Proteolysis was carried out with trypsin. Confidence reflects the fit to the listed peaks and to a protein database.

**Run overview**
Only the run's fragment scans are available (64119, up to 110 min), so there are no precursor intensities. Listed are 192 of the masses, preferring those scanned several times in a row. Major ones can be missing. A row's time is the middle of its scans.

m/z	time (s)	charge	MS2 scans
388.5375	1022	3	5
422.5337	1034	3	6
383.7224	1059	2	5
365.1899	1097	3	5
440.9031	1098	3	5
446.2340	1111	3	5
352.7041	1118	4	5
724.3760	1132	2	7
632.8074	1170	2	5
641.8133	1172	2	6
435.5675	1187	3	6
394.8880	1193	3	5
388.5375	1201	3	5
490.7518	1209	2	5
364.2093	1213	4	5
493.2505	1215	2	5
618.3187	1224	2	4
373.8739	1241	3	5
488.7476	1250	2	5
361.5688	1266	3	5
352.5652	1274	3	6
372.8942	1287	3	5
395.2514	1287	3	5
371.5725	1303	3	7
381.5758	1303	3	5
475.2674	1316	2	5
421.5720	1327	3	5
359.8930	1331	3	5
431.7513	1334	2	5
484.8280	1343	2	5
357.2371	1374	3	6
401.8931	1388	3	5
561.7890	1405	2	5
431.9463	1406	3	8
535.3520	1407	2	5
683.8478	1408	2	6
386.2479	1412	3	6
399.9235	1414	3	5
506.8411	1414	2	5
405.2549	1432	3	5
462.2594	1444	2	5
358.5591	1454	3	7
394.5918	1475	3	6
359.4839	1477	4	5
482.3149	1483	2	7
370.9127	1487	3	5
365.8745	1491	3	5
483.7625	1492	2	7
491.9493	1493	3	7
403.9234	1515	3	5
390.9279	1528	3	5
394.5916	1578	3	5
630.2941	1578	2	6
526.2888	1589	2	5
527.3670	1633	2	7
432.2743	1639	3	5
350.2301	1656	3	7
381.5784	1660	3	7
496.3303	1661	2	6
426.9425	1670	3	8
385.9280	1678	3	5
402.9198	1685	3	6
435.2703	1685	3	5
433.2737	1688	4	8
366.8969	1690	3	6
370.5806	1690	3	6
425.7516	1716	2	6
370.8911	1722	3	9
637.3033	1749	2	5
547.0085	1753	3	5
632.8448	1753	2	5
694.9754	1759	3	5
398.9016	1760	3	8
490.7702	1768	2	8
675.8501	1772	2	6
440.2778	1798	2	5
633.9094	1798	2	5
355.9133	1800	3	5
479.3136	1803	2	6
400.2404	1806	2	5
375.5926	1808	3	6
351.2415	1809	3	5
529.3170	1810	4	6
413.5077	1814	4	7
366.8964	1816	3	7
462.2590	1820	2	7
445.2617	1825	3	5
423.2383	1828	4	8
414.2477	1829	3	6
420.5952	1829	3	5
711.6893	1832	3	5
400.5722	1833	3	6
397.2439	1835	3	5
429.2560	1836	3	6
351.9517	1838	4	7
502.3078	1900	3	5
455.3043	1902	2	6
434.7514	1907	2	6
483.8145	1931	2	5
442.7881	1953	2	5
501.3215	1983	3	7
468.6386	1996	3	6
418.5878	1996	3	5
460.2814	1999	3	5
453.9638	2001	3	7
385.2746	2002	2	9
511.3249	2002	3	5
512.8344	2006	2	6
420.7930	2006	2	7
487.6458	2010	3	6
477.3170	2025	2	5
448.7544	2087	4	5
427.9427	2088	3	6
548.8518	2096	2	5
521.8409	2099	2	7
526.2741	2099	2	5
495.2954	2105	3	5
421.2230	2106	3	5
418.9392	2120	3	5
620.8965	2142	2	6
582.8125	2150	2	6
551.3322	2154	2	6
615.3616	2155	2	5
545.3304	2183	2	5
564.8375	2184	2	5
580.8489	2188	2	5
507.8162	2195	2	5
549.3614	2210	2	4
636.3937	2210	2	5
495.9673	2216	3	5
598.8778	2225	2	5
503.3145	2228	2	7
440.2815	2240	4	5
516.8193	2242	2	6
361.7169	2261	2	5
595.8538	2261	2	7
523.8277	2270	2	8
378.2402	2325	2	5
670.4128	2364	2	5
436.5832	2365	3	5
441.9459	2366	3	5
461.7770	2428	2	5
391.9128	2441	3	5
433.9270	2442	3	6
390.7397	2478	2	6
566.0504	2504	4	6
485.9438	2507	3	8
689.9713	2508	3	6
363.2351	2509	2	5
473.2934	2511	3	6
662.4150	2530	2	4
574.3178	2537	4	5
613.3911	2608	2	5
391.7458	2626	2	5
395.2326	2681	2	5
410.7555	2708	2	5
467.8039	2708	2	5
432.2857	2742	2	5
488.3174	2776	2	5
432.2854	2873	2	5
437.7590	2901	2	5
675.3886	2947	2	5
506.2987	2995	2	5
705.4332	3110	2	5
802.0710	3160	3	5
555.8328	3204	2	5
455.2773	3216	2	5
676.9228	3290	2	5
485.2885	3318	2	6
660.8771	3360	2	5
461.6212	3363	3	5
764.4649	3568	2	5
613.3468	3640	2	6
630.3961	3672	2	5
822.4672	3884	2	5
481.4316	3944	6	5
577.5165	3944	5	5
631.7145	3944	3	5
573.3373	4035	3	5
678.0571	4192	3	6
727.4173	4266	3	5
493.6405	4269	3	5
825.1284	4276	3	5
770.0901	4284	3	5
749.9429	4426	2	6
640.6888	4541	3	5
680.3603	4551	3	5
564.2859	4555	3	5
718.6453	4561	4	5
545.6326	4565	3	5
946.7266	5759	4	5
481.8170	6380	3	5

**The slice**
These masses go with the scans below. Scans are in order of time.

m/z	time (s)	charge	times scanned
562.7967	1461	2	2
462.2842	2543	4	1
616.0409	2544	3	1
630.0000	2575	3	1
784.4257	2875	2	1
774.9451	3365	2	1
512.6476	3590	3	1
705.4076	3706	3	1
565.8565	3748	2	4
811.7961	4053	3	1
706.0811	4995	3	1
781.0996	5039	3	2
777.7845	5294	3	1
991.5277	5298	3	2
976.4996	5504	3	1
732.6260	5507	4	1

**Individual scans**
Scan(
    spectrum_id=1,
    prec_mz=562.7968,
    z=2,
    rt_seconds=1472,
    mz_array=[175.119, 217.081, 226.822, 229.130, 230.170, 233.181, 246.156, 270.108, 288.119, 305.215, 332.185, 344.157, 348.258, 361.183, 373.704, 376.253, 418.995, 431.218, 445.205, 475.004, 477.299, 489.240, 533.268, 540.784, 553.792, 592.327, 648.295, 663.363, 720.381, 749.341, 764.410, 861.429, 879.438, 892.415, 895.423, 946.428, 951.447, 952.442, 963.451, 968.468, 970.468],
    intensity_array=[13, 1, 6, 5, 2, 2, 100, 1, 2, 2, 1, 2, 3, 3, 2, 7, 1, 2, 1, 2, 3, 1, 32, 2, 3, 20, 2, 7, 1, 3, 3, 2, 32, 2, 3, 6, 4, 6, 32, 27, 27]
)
Candidate: (tmtpro)-ATDATDAR
ID confidence: 99%
Alternative assignments: nothing close
Identified fragments:
- 175.119: y1
- 246.156: y2
- 361.183: y3
- 533.268: y5
- 648.295: y6
- 749.341: y7
- 376.253: b1
- 477.299: b2
- 592.327: b3
- 663.363: b4
- 764.410: b5
- 879.438: b6
- 229.130: y2-NH3
- 344.157: y3-NH3
- 445.205: y4-NH3
- 861.429: b6-H2O
- 348.258: a1
- 553.792: prec-H2O++
- 217.081: int. TD
- 270.108: int. TDA-H2O
- 288.119: int. TDA
- 305.215: whole tag

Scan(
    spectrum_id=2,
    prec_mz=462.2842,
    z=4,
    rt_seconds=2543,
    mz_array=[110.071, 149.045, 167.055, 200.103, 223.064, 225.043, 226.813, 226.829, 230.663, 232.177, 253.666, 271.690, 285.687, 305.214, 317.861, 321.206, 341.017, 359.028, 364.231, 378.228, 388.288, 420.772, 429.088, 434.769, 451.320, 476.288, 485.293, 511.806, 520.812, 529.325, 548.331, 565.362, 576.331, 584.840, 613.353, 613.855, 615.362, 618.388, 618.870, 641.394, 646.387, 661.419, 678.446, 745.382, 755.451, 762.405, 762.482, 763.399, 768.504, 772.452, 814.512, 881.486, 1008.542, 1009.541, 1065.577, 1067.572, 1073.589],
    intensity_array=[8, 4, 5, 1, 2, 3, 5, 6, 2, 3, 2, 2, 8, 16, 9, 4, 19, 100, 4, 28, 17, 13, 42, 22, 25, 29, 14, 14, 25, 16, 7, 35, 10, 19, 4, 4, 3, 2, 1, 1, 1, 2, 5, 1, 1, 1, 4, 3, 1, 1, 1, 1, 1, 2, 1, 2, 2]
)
Candidate: HK(tmtpro)ANLTAQINK(tmtpro)
ID confidence: 99%
Alternative assignments: nothing close
Identified fragments:
- 451.320: y1
- 565.362: y2
- 678.446: y3
- 285.687: b2++
- 321.206: b3++
- 755.451: b4
- 378.228: b4++
- 434.769: b5++
- 485.293: b6++
- 520.812: b7++
- 584.840: b8++
- 548.331: y2-NH3
- 661.419: y3-NH3
- 476.288: b6-H2O++
- 511.806: b7-H2O++
- 576.331: b8-NH3++
- 200.103: int. AQ
- 618.388: int. K(tmtpro)AN
- 110.071: imm. H
- 305.214: whole tag

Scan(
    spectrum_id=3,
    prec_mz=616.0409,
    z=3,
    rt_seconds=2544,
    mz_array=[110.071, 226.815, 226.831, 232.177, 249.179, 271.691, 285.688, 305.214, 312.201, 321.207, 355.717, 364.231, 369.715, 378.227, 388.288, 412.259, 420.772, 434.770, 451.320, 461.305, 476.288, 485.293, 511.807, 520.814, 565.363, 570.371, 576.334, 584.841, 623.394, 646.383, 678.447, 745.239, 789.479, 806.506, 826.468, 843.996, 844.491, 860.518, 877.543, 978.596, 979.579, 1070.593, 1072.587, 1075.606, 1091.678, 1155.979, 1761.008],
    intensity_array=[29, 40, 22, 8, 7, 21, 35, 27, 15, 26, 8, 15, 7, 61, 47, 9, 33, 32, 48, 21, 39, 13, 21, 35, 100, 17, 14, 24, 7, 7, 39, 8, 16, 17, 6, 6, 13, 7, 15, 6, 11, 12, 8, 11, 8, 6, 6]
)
Same neutral mass as scan 2, in a different charge state and at about the same time. Recurring here: scan 2's b4++, b5++, b6++, b7++, b8++, y1, y2 and y3.
Candidate: HK(tmtpro)ANLTAQINK(tmtpro)
ID confidence: 99%
Alternative assignments: nothing close
Identified fragments:
- 451.320: y1
- 565.363: y2
- 678.447: y3
- 806.506: y4
- 877.543: y5
- 978.596: y6
- 1091.678: y7
- 570.371: b2
- 285.688: b2++
- 321.207: b3++
- 378.227: b4++
- 434.770: b5++
- 485.293: b6++
- 520.814: b7++
- 584.841: b8++
- 789.479: y4-NH3
- 860.518: y5-NH3
- 623.394: b3-H2O
- 312.201: b3-H2O++
- 369.715: b4-NH3++
- 476.288: b6-H2O++
- 511.807: b7-H2O++
- 576.334: b8-NH3++
- 110.071: imm. H
- 305.214: whole tag

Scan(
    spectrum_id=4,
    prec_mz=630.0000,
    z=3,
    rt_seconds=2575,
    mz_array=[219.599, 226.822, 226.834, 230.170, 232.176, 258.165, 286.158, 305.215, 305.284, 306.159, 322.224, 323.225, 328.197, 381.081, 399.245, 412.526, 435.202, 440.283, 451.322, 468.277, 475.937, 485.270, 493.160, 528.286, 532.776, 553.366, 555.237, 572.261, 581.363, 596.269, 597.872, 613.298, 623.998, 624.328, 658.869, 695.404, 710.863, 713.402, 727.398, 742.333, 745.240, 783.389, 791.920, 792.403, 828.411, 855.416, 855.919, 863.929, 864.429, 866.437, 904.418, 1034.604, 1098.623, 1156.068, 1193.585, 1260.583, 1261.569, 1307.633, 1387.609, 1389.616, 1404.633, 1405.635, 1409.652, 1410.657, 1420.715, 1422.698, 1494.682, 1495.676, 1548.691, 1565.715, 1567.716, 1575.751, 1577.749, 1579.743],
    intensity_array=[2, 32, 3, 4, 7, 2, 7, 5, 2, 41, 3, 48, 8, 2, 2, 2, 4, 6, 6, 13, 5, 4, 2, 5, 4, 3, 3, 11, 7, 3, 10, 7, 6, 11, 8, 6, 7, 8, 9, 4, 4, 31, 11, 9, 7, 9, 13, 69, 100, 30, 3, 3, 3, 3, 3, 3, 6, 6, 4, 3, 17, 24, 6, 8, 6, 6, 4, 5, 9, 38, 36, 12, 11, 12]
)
Candidate: unknown

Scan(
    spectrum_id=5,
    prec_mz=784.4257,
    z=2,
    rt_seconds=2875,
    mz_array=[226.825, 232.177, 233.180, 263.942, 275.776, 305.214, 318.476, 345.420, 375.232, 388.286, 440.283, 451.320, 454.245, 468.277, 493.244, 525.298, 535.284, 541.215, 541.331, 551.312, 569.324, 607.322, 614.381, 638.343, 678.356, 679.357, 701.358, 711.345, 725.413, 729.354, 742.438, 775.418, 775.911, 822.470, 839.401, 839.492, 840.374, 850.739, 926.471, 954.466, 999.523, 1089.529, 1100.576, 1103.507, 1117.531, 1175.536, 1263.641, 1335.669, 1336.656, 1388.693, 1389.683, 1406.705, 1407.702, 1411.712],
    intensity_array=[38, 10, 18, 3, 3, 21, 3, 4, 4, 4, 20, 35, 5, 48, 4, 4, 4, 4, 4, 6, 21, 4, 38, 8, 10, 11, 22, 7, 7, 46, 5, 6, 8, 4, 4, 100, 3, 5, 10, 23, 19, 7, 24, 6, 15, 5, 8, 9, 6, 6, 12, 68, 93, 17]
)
Candidate: (tmtpro)-YTC(cam)PQYK(tmtpro)
ID confidence: 99%
Alternative assignments: nothing close
Identified fragments:
- 451.320: y1
- 614.381: y2
- 742.438: y3
- 839.492: y4
- 999.523: y5
- 1100.576: y6
- 468.277: b1
- 569.324: b2
- 729.354: b3
- 954.466: b5
- 1117.531: b6
- 725.413: y3-NH3
- 822.470: y4-NH3
- 551.312: b2-H2O
- 711.345: b3-H2O
- 440.283: a1
- 541.331: a2
- 701.358: a3
- 926.471: a5
- 1089.529: a6
- 775.418: prec-H2O++
- 775.911: prec-NH3++
- 305.214: whole tag

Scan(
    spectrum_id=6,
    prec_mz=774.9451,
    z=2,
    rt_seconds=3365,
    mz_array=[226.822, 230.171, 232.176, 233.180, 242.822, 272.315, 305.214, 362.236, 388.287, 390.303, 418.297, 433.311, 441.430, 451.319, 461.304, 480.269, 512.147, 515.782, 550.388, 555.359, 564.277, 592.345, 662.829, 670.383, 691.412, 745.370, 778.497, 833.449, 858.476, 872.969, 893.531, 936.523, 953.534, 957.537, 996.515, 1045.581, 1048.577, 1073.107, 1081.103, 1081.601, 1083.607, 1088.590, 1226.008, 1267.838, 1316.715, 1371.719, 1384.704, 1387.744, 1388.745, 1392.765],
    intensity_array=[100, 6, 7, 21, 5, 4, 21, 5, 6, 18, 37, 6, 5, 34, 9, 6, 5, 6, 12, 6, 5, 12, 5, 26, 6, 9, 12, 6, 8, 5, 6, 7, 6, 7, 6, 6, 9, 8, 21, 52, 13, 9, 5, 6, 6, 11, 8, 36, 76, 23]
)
Candidate: (tmtpro)-GVMVGQTAIVNR
ID confidence: 90%
Alternative assignments: nothing close
Identified fragments:
- 858.476: y8
- 1088.590: y10
- 362.236: b1
- 461.304: b2
- 592.345: b3
- 691.412: b4
- 1048.577: b8
- 433.311: a2
- 305.214: whole tag
Likely interfering peptide: (tmtpro)-LHDYYK(tmtpro)DEVVK(tmtpro), 3+, precursor 774.45. Ions: y1 451.319, y2 550.388, b2 555.359, b3 670.383, y4 778.497, b4 833.449, y5 893.531, b5 996.515

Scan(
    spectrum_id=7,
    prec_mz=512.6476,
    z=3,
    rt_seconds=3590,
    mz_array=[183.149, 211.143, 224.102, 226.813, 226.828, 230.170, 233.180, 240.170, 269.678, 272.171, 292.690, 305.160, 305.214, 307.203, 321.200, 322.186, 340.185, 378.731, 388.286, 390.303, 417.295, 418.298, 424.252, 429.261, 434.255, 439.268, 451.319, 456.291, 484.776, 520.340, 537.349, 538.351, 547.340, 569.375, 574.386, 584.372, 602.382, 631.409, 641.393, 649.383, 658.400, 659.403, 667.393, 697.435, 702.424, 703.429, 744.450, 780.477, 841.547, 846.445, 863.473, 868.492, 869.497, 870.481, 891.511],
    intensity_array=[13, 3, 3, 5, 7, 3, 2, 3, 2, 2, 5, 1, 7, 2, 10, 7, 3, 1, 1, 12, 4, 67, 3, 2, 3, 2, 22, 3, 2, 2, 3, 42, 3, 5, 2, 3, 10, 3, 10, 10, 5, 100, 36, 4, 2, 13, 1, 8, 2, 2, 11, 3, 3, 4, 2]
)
Candidate: (tmtpro)-IPSGPIESK(tmtpro)
ID confidence: 99%
Alternative assignments: nothing close
Identified fragments:
- 451.319: y1
- 538.351: y2
- 269.678: y2++
- 667.393: y3
- 780.477: y4
- 439.268: y5++
- 418.298: b1
- 602.382: b3
- 659.403: b4
- 520.340: y2-H2O
- 649.383: y3-H2O
- 584.372: b3-H2O
- 641.393: b4-H2O
- 390.303: a1
- 574.386: a3
- 631.409: a4
- 183.149: int. PI-CO
- 211.143: int. PI
- 340.185: int. PIE
- 305.214: whole tag

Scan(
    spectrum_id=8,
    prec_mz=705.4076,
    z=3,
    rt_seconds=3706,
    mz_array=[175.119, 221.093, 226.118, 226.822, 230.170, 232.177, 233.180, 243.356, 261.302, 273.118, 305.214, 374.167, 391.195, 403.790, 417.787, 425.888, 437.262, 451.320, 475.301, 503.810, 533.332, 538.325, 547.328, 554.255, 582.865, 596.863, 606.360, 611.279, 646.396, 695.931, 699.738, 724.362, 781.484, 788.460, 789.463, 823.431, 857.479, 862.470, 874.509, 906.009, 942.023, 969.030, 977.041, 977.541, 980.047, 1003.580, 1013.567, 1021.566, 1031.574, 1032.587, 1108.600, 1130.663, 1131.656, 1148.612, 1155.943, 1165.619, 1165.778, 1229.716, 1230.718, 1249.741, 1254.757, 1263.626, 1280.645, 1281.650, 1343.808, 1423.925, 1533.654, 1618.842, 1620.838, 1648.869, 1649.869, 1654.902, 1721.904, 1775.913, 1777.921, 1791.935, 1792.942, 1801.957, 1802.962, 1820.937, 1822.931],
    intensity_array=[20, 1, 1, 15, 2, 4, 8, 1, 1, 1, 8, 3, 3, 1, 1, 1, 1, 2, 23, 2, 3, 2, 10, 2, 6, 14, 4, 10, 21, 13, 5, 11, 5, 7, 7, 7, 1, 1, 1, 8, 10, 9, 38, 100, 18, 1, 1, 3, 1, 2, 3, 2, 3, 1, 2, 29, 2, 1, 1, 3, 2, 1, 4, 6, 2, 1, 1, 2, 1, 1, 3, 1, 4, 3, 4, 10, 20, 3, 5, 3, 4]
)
Candidate: (tmtpro)-PK(tmtpro)DGSVVVLGYTDR
ID confidence: 99%
Alternative assignments: nothing close
Identified fragments:
- 175.119: y1
- 391.195: y3
- 554.255: y4
- 611.279: y5
- 724.362: y6
- 823.431: y7
- 1021.566: y9
- 1108.600: y10
- 1165.619: y11
- 1280.645: y12
- 417.787: b2++
- 475.301: b3++
- 503.810: b4++
- 547.328: b5++
- 596.863: b6++
- 646.396: b7++
- 695.931: b8++
- 273.118: y2-NH3
- 374.167: y3-NH3
- 1263.626: y12-NH3
- 538.325: b5-H2O++
- 699.738: prec-NH3+++
- 305.214: whole tag
- 1281.650: y12 M+1

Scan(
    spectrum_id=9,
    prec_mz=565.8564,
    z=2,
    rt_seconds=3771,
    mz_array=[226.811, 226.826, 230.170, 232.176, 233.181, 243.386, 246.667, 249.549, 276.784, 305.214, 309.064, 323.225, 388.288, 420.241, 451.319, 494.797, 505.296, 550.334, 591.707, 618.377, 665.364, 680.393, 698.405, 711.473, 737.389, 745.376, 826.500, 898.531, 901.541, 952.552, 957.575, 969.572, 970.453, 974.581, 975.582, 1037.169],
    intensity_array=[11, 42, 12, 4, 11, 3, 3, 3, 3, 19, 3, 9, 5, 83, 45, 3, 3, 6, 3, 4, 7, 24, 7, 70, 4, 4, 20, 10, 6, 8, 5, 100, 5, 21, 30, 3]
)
Candidate: unidentified

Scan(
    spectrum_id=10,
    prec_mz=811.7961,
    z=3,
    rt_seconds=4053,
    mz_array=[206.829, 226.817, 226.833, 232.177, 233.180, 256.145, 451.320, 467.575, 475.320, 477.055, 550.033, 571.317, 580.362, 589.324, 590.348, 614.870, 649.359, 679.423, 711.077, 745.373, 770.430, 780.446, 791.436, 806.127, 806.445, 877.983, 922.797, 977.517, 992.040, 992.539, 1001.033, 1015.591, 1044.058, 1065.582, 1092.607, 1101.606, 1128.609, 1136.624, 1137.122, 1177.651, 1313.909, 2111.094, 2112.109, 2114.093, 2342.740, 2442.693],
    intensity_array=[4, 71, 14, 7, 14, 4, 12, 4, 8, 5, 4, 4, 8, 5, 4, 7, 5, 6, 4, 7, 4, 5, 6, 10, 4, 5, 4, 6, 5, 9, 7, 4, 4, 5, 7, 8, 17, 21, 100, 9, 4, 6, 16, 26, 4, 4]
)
Candidate: (tmtpro)-GLENSVRPVPWSQVEK(tmtpro)
ID confidence: 90%
Alternative assignments: nothing close
Identified fragments:
- 451.320: y1
- 580.362: y2
- 679.423: y3
- 1177.651: y7
- 589.324: y7++
- 475.320: b2
- 770.430: b11++
- 877.983: b13++
- 992.040: b15++
- 806.127: prec-NH3+++
- 992.539: b15++ M+1

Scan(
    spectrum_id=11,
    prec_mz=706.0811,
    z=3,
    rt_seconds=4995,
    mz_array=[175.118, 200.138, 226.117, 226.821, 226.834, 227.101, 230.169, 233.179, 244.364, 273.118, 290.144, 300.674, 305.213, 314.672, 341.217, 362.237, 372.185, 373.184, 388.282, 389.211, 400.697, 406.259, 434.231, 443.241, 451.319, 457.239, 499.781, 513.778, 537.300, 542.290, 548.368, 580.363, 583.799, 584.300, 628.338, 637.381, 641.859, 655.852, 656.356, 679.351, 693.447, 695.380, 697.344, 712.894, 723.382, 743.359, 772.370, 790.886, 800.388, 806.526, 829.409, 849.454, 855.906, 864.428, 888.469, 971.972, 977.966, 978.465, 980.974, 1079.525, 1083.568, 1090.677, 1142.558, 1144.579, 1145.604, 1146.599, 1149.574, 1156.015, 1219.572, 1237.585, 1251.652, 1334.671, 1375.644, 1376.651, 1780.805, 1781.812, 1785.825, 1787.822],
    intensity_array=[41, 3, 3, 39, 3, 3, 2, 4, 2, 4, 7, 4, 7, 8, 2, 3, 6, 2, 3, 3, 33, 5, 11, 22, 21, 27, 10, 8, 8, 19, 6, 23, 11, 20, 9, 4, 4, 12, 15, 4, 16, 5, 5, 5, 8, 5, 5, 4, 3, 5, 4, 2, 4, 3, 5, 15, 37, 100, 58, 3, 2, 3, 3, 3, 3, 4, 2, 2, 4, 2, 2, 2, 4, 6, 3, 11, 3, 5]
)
Candidate: (tmtpro)-EGHN(deam)GLIGLNLLEK(tmtpro)
ID confidence: 99%
Alternative assignments: nothing close
Identified fragments:
- 451.319: y1
- 580.363: y2
- 693.447: y3
- 806.526: y4
- 1090.677: y7
- 628.338: b3
- 314.672: b3++
- 743.359: b4
- 372.185: b4++
- 800.388: b5
- 400.697: b5++
- 457.239: b6++
- 513.778: b7++
- 1083.568: b8
- 542.290: b8++
- 655.852: b10++
- 406.259: a1
- 341.217: int. LNL
- 305.213: whole tag
- 656.356: b10++ M+1

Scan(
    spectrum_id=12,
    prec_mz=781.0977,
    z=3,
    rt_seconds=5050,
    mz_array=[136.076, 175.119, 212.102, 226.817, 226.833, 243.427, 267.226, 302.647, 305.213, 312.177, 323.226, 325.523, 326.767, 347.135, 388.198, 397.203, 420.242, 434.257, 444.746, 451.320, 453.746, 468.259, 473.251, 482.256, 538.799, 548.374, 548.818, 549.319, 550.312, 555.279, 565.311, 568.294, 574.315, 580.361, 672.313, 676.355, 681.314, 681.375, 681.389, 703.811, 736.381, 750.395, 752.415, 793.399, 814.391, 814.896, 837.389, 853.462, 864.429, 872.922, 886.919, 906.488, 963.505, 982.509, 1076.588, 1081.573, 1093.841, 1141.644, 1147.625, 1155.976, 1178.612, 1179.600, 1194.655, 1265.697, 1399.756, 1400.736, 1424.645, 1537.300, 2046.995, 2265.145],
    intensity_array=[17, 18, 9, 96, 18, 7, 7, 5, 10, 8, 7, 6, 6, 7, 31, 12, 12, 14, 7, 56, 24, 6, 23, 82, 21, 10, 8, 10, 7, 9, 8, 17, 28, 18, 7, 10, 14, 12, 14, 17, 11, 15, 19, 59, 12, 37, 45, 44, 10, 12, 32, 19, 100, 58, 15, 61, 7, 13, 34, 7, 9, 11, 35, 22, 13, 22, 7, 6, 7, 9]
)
Candidate: (tmtpro)-ESGGTGLGLAIVETAIQQHR
ID confidence: 99%
Alternative assignments: nothing close
Identified fragments:
- 175.119: y1
- 312.177: y2
- 568.294: y4
- 681.375: y5
- 752.415: y6
- 853.462: y7
- 982.509: y8
- 1081.573: y9
- 1194.655: y10
- 1265.697: y11
- 434.257: b1
- 736.381: b5
- 793.399: b6
- 906.488: b7
- 963.505: b8
- 1076.588: b9
- 1147.625: b10
- 550.312: a3
- 305.213: whole tag

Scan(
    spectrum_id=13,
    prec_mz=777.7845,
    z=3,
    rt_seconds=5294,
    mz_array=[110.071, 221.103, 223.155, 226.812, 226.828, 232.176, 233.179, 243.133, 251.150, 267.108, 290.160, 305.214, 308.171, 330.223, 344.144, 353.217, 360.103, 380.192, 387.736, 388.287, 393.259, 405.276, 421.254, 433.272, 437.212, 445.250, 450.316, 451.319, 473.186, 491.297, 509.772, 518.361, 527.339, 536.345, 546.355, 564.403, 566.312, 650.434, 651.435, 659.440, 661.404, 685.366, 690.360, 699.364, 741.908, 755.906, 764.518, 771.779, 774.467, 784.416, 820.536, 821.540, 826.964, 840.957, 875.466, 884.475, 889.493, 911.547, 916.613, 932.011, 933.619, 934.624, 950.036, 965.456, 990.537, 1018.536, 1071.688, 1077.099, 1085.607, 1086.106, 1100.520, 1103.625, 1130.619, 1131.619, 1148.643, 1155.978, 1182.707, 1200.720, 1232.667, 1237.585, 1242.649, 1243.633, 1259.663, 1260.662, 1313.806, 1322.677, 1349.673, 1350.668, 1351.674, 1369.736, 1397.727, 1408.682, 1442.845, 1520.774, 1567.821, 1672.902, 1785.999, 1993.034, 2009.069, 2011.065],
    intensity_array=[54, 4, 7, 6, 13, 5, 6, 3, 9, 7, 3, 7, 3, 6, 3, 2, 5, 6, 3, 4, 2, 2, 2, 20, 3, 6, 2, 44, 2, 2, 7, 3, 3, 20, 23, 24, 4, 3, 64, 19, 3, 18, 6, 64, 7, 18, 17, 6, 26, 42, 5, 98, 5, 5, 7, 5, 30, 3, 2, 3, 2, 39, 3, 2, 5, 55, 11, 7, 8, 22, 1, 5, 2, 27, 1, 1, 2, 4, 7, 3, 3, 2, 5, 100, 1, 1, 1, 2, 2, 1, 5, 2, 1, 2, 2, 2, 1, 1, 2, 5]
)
Candidate: (tmtpro)-QILDDELEHLGISLK(tmtpro)
ID confidence: 99%
Alternative assignments: nothing close
Identified fragments:
- 451.319: y1
- 564.403: y2
- 651.435: y3
- 764.518: y4
- 821.540: y5
- 934.624: y6
- 1071.688: y7
- 536.345: y7++
- 1200.720: y8
- 1313.806: y9
- 1442.845: y10
- 1672.902: y12
- 1785.999: y13
- 950.036: y14++
- 433.272: b1
- 546.355: b2
- 659.440: b3
- 774.467: b4
- 889.493: b5
- 1018.536: b6
- 1131.619: b7
- 1260.662: b8
- 1397.727: b9
- 699.364: b9++
- 755.906: b10++
- 1567.821: b11
- 784.416: b11++
- 840.957: b12++
- 884.475: b13++
- 916.613: y6-H2O
- 527.339: y7-H2O++
- 1182.707: y8-H2O
- 1242.649: b8-H2O
- 1243.633: b8-NH3
- 690.360: b9-H2O++
- 875.466: b13-H2O++
- 932.011: b14-H2O++
- 405.276: a1
- 518.361: a2
- 990.537: a6
- 1103.625: a7
- 1232.667: a8
- 771.779: prec-H2O+++
- 223.155: int. HL-CO
- 243.133: int. EL
- 251.150: int. HL
- 267.108: int. EH
- 308.171: int. HLG
- 344.144: int. LDD
- 360.103: int. DDE
- 380.192: int. LEH
- 421.254: int. HLGI
- 437.212: int. EHLG
- 473.186: int. LDDE
- 110.071: imm. H
- 305.214: whole tag

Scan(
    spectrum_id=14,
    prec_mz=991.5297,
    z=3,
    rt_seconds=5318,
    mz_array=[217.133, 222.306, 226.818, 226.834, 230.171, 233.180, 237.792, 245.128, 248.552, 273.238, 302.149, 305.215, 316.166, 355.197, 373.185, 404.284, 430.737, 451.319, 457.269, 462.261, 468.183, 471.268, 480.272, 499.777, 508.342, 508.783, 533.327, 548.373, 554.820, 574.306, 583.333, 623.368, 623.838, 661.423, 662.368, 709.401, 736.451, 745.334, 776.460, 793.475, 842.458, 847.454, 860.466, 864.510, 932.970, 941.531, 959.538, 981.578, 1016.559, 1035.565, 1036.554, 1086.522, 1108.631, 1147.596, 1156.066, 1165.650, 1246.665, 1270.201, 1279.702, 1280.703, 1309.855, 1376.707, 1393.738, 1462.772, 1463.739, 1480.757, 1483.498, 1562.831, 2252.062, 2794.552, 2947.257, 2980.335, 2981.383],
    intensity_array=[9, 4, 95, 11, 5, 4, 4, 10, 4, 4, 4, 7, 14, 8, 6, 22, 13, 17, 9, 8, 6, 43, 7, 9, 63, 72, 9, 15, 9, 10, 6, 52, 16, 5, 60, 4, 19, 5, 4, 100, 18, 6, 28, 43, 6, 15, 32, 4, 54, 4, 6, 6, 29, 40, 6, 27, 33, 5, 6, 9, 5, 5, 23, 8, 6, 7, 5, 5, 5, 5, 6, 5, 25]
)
Candidate: (tmtpro)-VEEPTVGMVFSVNNGPFAGLDGK(tmtpro)
ID confidence: 99%
Alternative assignments: nothing close
Identified fragments:
- 451.319: y1
- 508.342: y2
- 623.368: y3
- 736.451: y4
- 793.475: y5
- 864.510: y6
- 1108.631: y8
- 554.820: y8++
- 1165.650: y9
- 583.333: y9++
- 1279.702: y10
- 404.284: b1
- 533.327: b2
- 662.368: b3
- 860.466: b5
- 959.538: b6
- 1016.559: b7
- 1147.596: b8
- 1246.665: b9
- 1393.738: b10
- 1480.757: b11
- 1376.707: y11-NH3
- 1562.831: y13-NH3
- 842.458: b5-H2O
- 941.531: b6-H2O
- 1462.772: b11-H2O
- 217.133: int. PF-CO
- 245.128: int. PF
- 302.149: int. GPF
- 316.166: int. PFA
- 355.197: int. PTVG
- 373.185: int. GPFA
- 305.215: whole tag
- 1280.703: y10 M+1

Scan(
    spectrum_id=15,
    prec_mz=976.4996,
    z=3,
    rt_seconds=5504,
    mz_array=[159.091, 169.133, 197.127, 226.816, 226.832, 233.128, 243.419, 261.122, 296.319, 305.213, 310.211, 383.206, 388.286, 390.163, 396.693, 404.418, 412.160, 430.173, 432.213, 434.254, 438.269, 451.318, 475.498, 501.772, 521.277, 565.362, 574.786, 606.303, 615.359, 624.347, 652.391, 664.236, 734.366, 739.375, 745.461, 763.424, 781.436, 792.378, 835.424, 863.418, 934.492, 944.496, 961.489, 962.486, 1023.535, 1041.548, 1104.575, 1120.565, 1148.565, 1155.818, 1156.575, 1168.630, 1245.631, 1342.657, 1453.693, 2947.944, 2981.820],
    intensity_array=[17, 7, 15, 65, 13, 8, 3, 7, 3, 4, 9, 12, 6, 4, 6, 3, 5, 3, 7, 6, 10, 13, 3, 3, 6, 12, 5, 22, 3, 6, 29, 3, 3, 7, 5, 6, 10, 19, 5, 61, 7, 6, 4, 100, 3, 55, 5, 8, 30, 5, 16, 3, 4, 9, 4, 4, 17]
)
Candidate: (tmtpro)-EGDWAVWPVIQWDPYESNK(tmtpro)
ID confidence: 99%
Alternative assignments: nothing close
Identified fragments:
- 451.318: y1
- 565.362: y2
- 652.391: y3
- 781.436: y4
- 944.496: y5
- 1041.548: y6
- 521.277: y6++
- 1156.575: y7
- 1342.657: y8
- 434.254: b1
- 606.303: b3
- 792.378: b4
- 863.418: b5
- 962.486: b6
- 1148.565: b7
- 763.424: y4-H2O
- 1023.535: y6-H2O
- 1453.693: y9-NH3
- 835.424: a5
- 934.492: a6
- 1120.565: a7
- 169.133: int. PV-CO
- 197.127: int. PV
- 233.128: int. PY-CO
- 261.122: int. PY
- 310.211: int. PVI
- 383.206: int. VWP
- 390.163: int. PYE
- 430.173: int. QWD
- 438.269: int. PVIQ
- 624.347: int. PVIQW
- 739.375: int. PVIQWD
- 159.091: imm. W
- 305.213: whole tag

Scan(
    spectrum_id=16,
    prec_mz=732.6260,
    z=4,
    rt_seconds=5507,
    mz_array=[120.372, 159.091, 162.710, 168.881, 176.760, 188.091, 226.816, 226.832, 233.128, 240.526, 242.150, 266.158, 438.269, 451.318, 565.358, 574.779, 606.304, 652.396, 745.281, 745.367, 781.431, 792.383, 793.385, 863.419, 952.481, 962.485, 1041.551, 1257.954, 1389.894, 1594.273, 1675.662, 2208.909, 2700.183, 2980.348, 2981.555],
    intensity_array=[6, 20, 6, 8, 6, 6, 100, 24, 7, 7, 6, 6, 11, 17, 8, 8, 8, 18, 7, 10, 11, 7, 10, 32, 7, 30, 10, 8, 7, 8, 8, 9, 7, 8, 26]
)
The same neutral mass as scan 15, at another charge and at about the same time. The peaks in common include scan 15's b4, b5, b6, y1, y2, y3, y4 and y6.
Candidate: (tmtpro)-EGDWAVWPVIQWDPYESNK(tmtpro)
ID confidence: 99%
Alternative assignments: nothing close
Identified fragments:
- 451.318: y1
- 565.358: y2
- 652.396: y3
- 781.431: y4
- 1041.551: y6
- 606.304: b3
- 792.383: b4
- 863.419: b5
- 962.485: b6
- 438.269: int. PVIQ
- 159.091: imm. W

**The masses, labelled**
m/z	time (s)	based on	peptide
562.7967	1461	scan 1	(tmtpro)-ATDATDAR
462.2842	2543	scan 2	HK(tmtpro)ANLTAQINK(tmtpro)
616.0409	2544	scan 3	HK(tmtpro)ANLTAQINK(tmtpro)
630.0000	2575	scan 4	unknown
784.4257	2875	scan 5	(tmtpro)-YTC(cam)PQYK(tmtpro)
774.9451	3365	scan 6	(tmtpro)-GVMVGQTAIVNR
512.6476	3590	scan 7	(tmtpro)-IPSGPIESK(tmtpro)
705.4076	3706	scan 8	(tmtpro)-PK(tmtpro)DGSVVVLGYTDR
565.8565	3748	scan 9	unknown
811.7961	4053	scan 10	(tmtpro)-GLENSVRPVPWSQVEK(tmtpro)
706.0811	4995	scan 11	(tmtpro)-EGHN(deam)GLIGLNLLEK(tmtpro)
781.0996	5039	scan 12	(tmtpro)-ESGGTGLGLAIVETAIQQHR
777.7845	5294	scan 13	(tmtpro)-QILDDELEHLGISLK(tmtpro)
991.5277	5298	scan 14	(tmtpro)-VEEPTVGMVFSVNNGPFAGLDGK(tmtpro)
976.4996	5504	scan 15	(tmtpro)-EGDWAVWPVIQWDPYESNK(tmtpro)
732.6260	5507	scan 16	(tmtpro)-EGDWAVWPVIQWDPYESNK(tmtpro)